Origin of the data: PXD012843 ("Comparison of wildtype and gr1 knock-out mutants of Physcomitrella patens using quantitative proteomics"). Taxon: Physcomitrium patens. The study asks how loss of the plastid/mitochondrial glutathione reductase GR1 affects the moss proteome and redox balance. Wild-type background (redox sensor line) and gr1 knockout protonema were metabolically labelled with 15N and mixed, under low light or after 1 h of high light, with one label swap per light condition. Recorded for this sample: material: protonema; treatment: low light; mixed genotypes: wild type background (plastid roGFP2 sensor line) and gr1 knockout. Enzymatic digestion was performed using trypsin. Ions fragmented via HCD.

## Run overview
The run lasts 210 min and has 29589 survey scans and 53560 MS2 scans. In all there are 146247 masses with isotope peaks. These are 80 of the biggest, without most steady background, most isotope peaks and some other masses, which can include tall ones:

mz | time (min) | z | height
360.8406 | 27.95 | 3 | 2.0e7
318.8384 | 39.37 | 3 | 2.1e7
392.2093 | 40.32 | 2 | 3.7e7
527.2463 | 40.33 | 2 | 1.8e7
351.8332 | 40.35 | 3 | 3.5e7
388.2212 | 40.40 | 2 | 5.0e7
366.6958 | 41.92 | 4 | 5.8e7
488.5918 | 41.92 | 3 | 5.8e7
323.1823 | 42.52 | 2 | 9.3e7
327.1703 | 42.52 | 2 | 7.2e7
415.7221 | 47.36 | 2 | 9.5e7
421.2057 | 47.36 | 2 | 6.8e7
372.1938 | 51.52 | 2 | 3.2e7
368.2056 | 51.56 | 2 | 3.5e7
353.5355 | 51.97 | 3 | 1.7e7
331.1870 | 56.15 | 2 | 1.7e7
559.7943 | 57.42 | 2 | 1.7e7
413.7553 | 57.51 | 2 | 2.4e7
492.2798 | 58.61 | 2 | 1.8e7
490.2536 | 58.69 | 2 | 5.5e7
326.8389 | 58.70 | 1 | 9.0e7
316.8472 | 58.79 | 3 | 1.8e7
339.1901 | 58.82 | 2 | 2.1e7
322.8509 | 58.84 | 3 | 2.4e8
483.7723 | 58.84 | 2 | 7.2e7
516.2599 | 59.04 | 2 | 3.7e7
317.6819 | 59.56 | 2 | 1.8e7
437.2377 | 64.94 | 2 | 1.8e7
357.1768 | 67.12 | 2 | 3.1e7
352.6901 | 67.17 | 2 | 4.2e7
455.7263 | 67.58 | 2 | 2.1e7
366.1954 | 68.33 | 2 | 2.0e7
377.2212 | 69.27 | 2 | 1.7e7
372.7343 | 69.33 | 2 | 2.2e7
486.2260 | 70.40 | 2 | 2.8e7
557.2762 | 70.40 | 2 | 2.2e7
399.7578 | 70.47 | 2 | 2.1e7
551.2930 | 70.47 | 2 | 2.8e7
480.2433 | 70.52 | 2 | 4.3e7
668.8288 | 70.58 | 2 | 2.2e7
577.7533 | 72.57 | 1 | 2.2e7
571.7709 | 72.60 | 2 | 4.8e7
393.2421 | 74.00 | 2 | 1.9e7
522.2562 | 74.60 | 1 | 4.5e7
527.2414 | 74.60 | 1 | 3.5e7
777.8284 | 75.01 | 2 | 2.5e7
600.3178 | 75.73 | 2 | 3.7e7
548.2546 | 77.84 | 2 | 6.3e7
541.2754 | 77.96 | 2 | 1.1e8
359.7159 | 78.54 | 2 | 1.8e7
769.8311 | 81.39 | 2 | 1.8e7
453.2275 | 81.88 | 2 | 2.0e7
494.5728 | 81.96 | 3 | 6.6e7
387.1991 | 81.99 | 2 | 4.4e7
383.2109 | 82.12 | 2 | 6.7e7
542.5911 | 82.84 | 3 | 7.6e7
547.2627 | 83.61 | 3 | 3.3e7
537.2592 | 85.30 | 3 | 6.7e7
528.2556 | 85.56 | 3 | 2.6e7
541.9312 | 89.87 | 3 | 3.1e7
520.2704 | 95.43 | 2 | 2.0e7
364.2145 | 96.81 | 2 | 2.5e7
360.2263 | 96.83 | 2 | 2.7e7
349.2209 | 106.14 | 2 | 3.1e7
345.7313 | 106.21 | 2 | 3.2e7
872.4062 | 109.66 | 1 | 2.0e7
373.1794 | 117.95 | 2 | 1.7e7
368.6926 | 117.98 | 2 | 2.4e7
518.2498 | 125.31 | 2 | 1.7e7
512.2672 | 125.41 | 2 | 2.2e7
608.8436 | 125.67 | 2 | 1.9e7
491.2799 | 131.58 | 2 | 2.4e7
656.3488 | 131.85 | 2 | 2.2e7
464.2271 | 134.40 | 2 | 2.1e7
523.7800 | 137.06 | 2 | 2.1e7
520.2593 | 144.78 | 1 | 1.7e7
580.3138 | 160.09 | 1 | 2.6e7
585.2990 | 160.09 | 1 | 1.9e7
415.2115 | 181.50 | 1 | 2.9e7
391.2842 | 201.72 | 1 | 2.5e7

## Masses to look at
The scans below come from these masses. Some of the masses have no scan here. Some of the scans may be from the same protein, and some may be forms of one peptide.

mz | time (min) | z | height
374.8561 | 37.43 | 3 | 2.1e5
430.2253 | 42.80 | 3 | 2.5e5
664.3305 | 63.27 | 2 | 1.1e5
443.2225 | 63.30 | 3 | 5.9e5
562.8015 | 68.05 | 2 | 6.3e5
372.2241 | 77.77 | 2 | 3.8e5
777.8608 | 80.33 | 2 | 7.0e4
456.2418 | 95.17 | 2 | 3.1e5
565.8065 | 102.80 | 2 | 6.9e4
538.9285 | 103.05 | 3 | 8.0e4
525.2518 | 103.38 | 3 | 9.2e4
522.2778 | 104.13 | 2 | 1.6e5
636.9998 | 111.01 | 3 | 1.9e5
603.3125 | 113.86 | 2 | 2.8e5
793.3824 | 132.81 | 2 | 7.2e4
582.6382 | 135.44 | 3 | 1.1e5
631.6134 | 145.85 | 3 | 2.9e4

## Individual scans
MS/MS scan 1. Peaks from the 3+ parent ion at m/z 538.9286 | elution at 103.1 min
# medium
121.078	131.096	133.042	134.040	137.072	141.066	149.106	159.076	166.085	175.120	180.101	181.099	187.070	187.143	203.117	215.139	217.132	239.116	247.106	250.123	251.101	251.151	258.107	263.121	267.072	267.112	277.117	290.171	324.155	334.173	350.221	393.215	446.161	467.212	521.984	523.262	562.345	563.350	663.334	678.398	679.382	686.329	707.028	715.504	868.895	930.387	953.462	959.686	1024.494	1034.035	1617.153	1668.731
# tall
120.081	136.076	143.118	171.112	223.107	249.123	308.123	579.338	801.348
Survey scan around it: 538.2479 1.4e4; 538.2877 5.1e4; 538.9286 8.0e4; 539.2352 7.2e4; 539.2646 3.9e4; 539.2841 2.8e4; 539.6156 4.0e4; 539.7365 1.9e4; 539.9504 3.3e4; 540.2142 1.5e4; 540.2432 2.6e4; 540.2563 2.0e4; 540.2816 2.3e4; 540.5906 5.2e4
Proposed peptide: ADAYVAAC[+57.0215]DVPGIHR
Reliability: 99%
From: Zeta-carotene desaturase (LOC112294714, A0A2K1J337)
Peak identities:
133.042	Imm-C(cam)
136.076	Imm-Y
159.076	a2
175.120	y1
187.070	b2
258.107	b3
290.171	y5^2+
579.338	y5
678.398	y6
953.462	y8
1024.494	y9

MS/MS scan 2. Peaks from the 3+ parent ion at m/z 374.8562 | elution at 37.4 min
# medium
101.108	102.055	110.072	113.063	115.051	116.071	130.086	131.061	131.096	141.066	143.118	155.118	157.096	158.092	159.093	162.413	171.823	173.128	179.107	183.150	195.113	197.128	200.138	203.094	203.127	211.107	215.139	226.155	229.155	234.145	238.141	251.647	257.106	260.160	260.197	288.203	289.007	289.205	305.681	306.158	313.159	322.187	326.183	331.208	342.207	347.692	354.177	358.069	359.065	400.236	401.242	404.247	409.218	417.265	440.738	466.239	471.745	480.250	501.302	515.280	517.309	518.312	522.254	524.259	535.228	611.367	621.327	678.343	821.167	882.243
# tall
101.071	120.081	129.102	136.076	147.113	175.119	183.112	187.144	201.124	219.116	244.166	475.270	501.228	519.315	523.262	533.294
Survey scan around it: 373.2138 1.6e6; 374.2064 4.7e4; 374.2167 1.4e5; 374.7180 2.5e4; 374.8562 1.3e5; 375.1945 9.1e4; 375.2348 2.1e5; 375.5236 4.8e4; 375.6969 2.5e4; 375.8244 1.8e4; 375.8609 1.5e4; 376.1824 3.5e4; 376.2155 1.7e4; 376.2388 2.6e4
Proposed peptide: KGGEEVGGSFR
Reliability: 99%
From: Protein LOW PSII ACCUMULATION 1, chloroplastic (LOC112294883, A9SDQ5)
Peak identities:
101.108	a1
102.055	Imm-E
120.081	Imm-F
158.092	y1-NH3
175.119	y1
322.187	y2
354.177	b4-H2O
409.218	y3
466.239	y4
501.228	b5
523.262	y5

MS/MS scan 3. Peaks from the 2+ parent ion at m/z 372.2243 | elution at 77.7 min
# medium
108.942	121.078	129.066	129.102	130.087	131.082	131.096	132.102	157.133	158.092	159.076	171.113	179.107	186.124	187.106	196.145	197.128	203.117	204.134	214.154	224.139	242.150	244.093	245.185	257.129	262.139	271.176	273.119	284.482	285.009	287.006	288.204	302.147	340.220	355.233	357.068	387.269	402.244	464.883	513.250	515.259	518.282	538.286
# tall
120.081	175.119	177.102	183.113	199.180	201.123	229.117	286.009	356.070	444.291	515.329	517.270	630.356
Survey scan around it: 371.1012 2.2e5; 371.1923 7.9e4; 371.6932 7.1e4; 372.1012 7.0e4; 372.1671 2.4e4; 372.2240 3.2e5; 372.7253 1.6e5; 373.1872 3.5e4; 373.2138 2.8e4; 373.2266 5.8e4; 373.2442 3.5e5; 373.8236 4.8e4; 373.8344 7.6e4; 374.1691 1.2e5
Proposed peptide: IDGAVLR
Reliability: 25%
Other contenders: LDGAVLR 25%; LDGAVIR 25%
Mass alone cannot separate the I and L versions.
From: DUF7906 domain-containing protein (LOC112293080, A0A2K1J7F2), if the peptide is right
Peak identities (top candidate):
158.092	y1-NH3
175.119	y1
201.123	a2
229.117	b2
244.093	int DGA
271.176	y2-NH3
288.204	y2
387.269	y3
515.329	y5
630.356	y6

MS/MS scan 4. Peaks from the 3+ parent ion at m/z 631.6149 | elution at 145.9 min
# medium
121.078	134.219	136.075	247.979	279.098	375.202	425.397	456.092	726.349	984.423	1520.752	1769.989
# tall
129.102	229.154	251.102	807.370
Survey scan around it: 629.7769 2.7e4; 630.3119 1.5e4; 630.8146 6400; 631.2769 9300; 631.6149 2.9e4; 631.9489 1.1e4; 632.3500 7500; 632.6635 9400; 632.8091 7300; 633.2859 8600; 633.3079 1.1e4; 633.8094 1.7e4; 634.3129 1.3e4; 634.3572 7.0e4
Proposed peptide: DYSDGELKEELFC[+57.0215]MR at M+1
Reliability: 60%
From: RanBD1 domain-containing protein (LOC112277925, A9TF05), if the peptide is right
Peak identities:
136.075	Imm-Y
251.102	a2
279.098	b2
726.349	y5
807.370	y13^2+
984.423	y7

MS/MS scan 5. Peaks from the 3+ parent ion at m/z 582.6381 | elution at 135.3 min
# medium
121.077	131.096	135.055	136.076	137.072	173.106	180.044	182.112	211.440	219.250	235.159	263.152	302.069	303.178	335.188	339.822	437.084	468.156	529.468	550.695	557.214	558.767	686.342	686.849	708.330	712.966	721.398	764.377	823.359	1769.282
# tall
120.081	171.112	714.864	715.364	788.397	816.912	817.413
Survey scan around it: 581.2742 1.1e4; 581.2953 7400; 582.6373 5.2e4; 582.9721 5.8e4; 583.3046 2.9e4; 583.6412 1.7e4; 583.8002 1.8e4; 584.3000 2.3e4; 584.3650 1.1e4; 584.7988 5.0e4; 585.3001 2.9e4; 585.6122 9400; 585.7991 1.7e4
Proposed peptide: LGFGVRPPVDEFEQR
Reliability: 99%
From: Protein LOW PSII ACCUMULATION 1, chloroplastic (LOC112294883, A9SDQ5)
Peak identities:
120.081	Imm-F
171.112	b2
303.178	y2
558.767	y9^2+
686.342	y11^2+
686.849	y11^2+ isotope
708.330	y5
714.864	y12^2+
715.364	y12^2+ isotope
788.397	y13^2+
816.912	y14^2+
817.413	y14^2+ isotope
823.359	y6

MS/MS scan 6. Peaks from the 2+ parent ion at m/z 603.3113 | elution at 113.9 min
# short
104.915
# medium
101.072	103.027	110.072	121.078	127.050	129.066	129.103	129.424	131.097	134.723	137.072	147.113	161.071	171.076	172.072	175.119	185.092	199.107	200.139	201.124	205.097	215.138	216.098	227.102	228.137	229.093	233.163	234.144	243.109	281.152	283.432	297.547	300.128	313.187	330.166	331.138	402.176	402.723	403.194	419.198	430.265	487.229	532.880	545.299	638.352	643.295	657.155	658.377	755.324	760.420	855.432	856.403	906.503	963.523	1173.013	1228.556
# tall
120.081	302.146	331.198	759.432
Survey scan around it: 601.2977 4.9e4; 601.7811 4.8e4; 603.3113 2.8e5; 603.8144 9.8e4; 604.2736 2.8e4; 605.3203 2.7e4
Proposed peptide: AGNGFTLDVPSK
Reliability: 99%
From: 23 kDa subunit of oxygen evolving system of photosystem II (LOC112284805, A9SG93)
Peak identities:
101.072	a2
120.081	Imm-F
129.066	b2
129.103	y1-H2O
147.113	y1
172.072	int GN
185.092	int PS
205.097	int GF
215.138	int TL
229.093	int GNG
234.144	y2
243.109	b3
300.128	b4
313.187	y3-H2O
330.166	int TLD
331.198	y3
430.265	y4
545.299	y5
658.377	y6
759.432	y7
906.503	y8
963.523	y9

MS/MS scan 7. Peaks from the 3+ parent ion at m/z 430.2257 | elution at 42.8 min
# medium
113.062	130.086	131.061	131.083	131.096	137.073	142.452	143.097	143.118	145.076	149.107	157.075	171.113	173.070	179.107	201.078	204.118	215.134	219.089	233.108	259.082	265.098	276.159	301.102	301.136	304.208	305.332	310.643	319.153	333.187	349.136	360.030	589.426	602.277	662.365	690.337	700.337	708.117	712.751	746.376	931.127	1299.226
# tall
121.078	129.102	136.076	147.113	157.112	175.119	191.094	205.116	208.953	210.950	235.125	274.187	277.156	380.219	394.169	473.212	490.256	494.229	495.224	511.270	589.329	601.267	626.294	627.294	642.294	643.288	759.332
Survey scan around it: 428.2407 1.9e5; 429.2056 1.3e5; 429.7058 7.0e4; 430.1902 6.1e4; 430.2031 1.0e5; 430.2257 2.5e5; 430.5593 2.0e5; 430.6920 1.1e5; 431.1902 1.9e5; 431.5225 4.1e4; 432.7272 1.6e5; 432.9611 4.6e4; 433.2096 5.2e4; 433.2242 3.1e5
Proposed peptide: SRNDQVVTDVR
Reliability: 99%
From: argininosuccinate lyase (LOC112295280, A0A2K1J0X5)
Peak identities:
175.119	y1
274.187	y2
301.136	b5^2+
473.212	b4
490.256	y4
589.329	y5
601.267	b5
700.337	b6

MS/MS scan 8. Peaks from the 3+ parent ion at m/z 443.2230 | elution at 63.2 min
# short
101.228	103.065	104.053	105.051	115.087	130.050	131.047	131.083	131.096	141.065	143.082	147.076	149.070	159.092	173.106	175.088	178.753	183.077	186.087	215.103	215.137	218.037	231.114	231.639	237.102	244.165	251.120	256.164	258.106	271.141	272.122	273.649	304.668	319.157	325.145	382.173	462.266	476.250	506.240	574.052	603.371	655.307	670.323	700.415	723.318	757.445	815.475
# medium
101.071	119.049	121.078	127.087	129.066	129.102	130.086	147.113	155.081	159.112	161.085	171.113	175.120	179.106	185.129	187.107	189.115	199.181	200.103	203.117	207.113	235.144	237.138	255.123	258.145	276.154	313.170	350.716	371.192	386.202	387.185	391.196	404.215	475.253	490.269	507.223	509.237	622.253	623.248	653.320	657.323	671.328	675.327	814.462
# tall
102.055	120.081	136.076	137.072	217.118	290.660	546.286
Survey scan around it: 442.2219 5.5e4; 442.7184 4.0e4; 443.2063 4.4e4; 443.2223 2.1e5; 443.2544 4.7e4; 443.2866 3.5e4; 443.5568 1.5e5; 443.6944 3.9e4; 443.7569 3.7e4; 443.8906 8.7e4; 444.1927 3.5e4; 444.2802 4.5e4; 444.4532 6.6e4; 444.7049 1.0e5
Proposed peptide: FKDVYEAAQEK
Reliability: 99%
From: RanBD1 domain-containing protein (LOC112277925, A9TF05)
Peak identities:
101.071	Imm-Q
102.055	Imm-E
120.081	Imm-F
129.102	y1-H2O
130.086	y1-NH3
136.076	Imm-Y
147.113	y1
258.145	y2-H2O
271.141	int AAQ
272.122	int EAA
273.649	y5^2+
276.154	y2
386.202	y3-H2O
387.185	y3-NH3
391.196	b3
404.215	y3
475.253	y4
490.269	b4
546.286	y5
653.320	b5
657.323	y6-H2O
675.327	y6

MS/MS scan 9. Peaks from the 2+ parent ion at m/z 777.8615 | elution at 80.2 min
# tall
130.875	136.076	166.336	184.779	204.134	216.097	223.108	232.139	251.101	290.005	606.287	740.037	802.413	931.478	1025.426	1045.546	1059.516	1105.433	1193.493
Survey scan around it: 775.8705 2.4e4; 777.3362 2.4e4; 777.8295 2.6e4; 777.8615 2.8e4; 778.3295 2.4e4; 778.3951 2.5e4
Proposed peptide: SYGSTGAEPVAEQMK
Reliability: 90%
From: argininosuccinate lyase (LOC112295280, A0A2K1J0X5)
Peak identities:
136.076	Imm-Y
223.108	a2
251.101	b2
606.287	y5
802.413	y7
1059.516	y10

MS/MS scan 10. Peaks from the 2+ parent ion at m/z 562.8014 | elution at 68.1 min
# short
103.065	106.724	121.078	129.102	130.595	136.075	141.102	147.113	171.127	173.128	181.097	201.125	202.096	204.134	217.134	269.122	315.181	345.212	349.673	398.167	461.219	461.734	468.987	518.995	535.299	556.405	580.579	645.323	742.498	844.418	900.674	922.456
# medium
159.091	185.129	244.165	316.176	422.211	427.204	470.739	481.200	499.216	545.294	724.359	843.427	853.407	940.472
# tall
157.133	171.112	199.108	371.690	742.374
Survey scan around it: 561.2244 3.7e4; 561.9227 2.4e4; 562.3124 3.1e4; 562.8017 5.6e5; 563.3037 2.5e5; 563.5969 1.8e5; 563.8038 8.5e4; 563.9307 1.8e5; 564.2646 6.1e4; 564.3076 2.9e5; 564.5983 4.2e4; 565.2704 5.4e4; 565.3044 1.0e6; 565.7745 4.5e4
Proposed peptide: ALPTPGNETPK
Reliability: 99%
From: a variant or close relative of 60S ribosomal protein L18a (LOC112276918, A9S8S7)
Peak identities:
129.102	y1-H2O
147.113	y1
157.133	a2
171.112	int PT-CO
181.097	int PT-H2O
185.129	b2
199.108	int PT
244.165	y2
269.122	int PGN
345.212	y3
371.690	y7^2+
398.167	int PGNE
422.211	y8^2+
461.734	y9-H2O^2+
470.739	y9^2+
499.216	int PGNET
645.323	y6
724.359	y7-H2O
742.374	y7
843.427	y8
922.456	y9-H2O
940.472	y9

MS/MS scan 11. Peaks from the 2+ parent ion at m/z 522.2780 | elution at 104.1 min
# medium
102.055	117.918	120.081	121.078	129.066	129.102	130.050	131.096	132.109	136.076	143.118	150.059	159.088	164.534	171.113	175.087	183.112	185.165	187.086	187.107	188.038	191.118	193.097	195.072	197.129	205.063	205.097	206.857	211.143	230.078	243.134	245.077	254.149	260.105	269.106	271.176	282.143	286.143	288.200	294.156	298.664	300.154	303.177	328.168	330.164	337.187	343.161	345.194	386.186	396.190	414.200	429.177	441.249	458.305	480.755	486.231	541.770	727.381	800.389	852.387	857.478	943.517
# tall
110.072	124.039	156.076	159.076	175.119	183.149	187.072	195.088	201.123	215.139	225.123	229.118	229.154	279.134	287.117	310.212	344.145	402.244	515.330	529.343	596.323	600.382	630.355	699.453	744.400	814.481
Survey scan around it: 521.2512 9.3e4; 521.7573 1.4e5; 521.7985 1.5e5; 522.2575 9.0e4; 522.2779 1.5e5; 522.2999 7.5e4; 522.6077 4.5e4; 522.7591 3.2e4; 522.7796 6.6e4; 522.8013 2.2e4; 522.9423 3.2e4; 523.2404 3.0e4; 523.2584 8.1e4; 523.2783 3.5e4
Proposed peptide: DAINDIVQR
Reliability: 99%
From: argininosuccinate lyase (LOC112295280, A0A2K1J0X5)
Peak identities:
159.076	a2
175.119	y1
187.072	b2
282.143	b3-H2O
300.154	b3
303.177	y2
343.161	int IND
396.190	b4-H2O
402.244	y3
414.200	b4
515.330	y4
630.355	y5
727.381	y6-NH3
744.400	y6
857.478	y7
Looks chimeric with: VEDVAAAVIR [z=2] - b2 229.118, y2 288.200, b3 344.145, y4 458.305, y5 529.343, y6 600.382, y7 699.453, y8 814.481, y9 943.517

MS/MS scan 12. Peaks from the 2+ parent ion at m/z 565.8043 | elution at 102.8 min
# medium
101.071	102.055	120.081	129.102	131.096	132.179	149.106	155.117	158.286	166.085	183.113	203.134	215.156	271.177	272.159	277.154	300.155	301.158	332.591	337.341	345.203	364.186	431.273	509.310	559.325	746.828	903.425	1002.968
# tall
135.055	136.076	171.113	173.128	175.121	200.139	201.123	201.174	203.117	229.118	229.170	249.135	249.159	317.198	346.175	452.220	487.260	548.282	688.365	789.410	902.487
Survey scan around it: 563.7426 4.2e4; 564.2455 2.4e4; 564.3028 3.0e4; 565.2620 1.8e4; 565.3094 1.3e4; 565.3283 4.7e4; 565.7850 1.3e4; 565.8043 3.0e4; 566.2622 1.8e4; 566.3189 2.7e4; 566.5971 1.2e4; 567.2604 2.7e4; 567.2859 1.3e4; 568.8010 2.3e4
Proposed peptide: VEITEAALER
Reliability: 99%
From: Nucleoid-associated protein (LOC112279122, A9SGK7)
Peak identities:
102.055	Imm-E
175.121	y1
201.123	a2
229.118	b2
559.325	y5
688.365	y6
789.410	y7
902.487	y8

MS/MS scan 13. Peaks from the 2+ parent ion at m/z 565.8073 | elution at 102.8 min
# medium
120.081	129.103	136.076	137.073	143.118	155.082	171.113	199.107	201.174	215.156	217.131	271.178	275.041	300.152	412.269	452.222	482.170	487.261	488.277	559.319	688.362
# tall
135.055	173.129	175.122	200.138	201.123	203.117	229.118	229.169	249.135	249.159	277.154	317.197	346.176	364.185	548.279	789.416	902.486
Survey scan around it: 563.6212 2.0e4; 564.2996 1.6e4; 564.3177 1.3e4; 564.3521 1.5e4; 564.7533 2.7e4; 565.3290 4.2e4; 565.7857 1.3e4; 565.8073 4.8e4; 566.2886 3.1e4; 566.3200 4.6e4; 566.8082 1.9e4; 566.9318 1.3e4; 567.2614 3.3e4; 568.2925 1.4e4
Same precursor as scan 12 and at about the same time. Shared peaks include scan 12's b2, y1, y5, y6, y7 and y8.
Proposed peptide: VEITEAALER
Reliability: 99%
From: Nucleoid-associated protein (LOC112279122, A9SGK7)
Peak identities:
175.122	y1
201.123	a2
229.118	b2
488.277	y4
559.319	y5
688.362	y6
789.416	y7
902.486	y8

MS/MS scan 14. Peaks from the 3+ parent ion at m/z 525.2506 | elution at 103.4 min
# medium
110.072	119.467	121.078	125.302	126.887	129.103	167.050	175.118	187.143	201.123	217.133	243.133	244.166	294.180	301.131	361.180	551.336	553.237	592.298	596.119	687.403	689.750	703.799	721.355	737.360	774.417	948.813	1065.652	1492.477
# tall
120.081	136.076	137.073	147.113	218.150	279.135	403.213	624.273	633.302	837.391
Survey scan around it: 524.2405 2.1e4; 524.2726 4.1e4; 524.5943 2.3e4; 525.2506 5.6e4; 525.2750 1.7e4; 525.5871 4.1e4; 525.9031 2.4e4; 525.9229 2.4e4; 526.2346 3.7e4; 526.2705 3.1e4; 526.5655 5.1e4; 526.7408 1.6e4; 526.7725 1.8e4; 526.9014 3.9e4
Proposed peptide: HNTAEALGFTEPMR
Reliability: 90%
From: argininosuccinate lyase (LOC112295280, A0A2K1J0X5)
Peak identities:
110.072	Imm-H
120.081	Imm-F
175.118	y1
403.213	y3
553.237	b5
624.273	b6
633.302	y5
737.360	b7
837.391	y7

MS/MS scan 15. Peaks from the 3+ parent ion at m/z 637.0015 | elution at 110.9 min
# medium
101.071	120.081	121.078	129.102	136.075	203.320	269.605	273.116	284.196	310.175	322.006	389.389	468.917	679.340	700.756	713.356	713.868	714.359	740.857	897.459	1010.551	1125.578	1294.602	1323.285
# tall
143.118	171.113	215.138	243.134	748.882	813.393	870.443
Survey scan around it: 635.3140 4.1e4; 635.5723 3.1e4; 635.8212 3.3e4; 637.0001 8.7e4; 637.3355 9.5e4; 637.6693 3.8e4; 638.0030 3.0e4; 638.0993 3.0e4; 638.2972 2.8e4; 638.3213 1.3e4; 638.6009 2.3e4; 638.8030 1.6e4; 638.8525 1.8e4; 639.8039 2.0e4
Proposed peptide: AVLEANSVDINGRPYYK
Reliability: 99%
From: 23 kDa subunit of oxygen evolving system of photosystem II (LOC112284805, A9SG93)
Peak identities:
129.102	y1-H2O
136.075	Imm-Y
143.118	a2
171.113	b2
215.138	int LE-CO
243.134	int LE
284.196	b3
310.175	y2
713.356	y12^2+
748.882	y13^2+
813.393	y14^2+
897.459	y7
1010.551	y8
1125.578	y9

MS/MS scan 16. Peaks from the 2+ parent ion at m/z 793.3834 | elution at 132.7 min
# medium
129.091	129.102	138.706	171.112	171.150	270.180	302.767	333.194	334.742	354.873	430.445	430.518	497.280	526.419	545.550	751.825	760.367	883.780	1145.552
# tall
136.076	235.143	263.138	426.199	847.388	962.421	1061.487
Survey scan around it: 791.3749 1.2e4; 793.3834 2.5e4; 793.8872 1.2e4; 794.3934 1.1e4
Proposed peptide: VYYVVDSPTNDWK
Reliability: 99%
From: cytochrome-b5 reductase (LOC112281400, A0A2K1KNZ2)
Peak identities:
129.102	y1-H2O
136.076	Imm-Y
235.143	a2
263.138	b2
333.194	y2
426.199	b3
760.367	y6
847.388	y7
962.421	y8
1061.487	y9

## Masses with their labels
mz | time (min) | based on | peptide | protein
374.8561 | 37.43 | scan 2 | KGGEEVGGSFR | Protein LOW PSII ACCUMULATION 1, chloroplastic (A9SDQ5)
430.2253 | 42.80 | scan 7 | SRNDQVVTDVR | argininosuccinate lyase (A0A2K1J0X5)
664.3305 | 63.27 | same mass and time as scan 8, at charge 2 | FKDVYEAAQEK | RanBD1 domain-containing protein (A9TF05)
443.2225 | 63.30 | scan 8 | FKDVYEAAQEK | RanBD1 domain-containing protein (A9TF05)
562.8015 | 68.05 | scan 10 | ALPTPGNETPK | a variant or close relative of 60S ribosomal protein L18a (A9S8S7)
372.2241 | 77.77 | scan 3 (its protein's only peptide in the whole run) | IDGAVLR (only a guess) | DUF7906 domain-containing protein (A0A2K1J7F2), if the peptide is right (rests on one peptide)
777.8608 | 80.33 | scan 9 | SYGSTGAEPVAEQMK | argininosuccinate lyase (A0A2K1J0X5)
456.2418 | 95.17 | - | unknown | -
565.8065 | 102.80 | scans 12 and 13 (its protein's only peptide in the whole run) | VEITEAALER | Nucleoid-associated protein (A9SGK7) (rests on one peptide)
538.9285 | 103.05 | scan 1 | ADAYVAAC[+57.0215]DVPGIHR | Zeta-carotene desaturase (A0A2K1J337)
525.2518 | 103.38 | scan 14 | HNTAEALGFTEPMR | argininosuccinate lyase (A0A2K1J0X5)
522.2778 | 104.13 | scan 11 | DAINDIVQR | argininosuccinate lyase (A0A2K1J0X5)
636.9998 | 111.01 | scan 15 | AVLEANSVDINGRPYYK | 23 kDa subunit of oxygen evolving system of photosystem II (A9SG93)
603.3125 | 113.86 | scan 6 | AGNGFTLDVPSK | 23 kDa subunit of oxygen evolving system of photosystem II (A9SG93)
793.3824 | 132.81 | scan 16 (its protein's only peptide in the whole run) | VYYVVDSPTNDWK | cytochrome-b5 reductase (A0A2K1KNZ2) (rests on one peptide)
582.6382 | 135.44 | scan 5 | LGFGVRPPVDEFEQR | Protein LOW PSII ACCUMULATION 1, chloroplastic (A9SDQ5)
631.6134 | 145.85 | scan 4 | DYSDGELKEELFC[+57.0215]MR at M+1 (uncertain) | RanBD1 domain-containing protein (A9TF05), if the peptide is right

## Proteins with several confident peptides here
- Scans 2 and 5: 2 peptides of Protein LOW PSII ACCUMULATION 1, chloroplastic (LOC112294883, A9SDQ5). These scans cover residues 185-195 and 360-374 of its 458 residues.
- Scans 6 and 15: 2 peptides of 23 kDa subunit of oxygen evolving system of photosystem II (LOC112284805, A9SG93). These scans cover residues 105-116 and 195-211 of its 269 residues.
- Scans 7, 9, 11 and 14: 4 peptides of argininosuccinate lyase (LOC112295280, A0A2K1J0X5). These scans cover residues 186-196, 201-209, 288-301 and 514-528 of its 536 residues.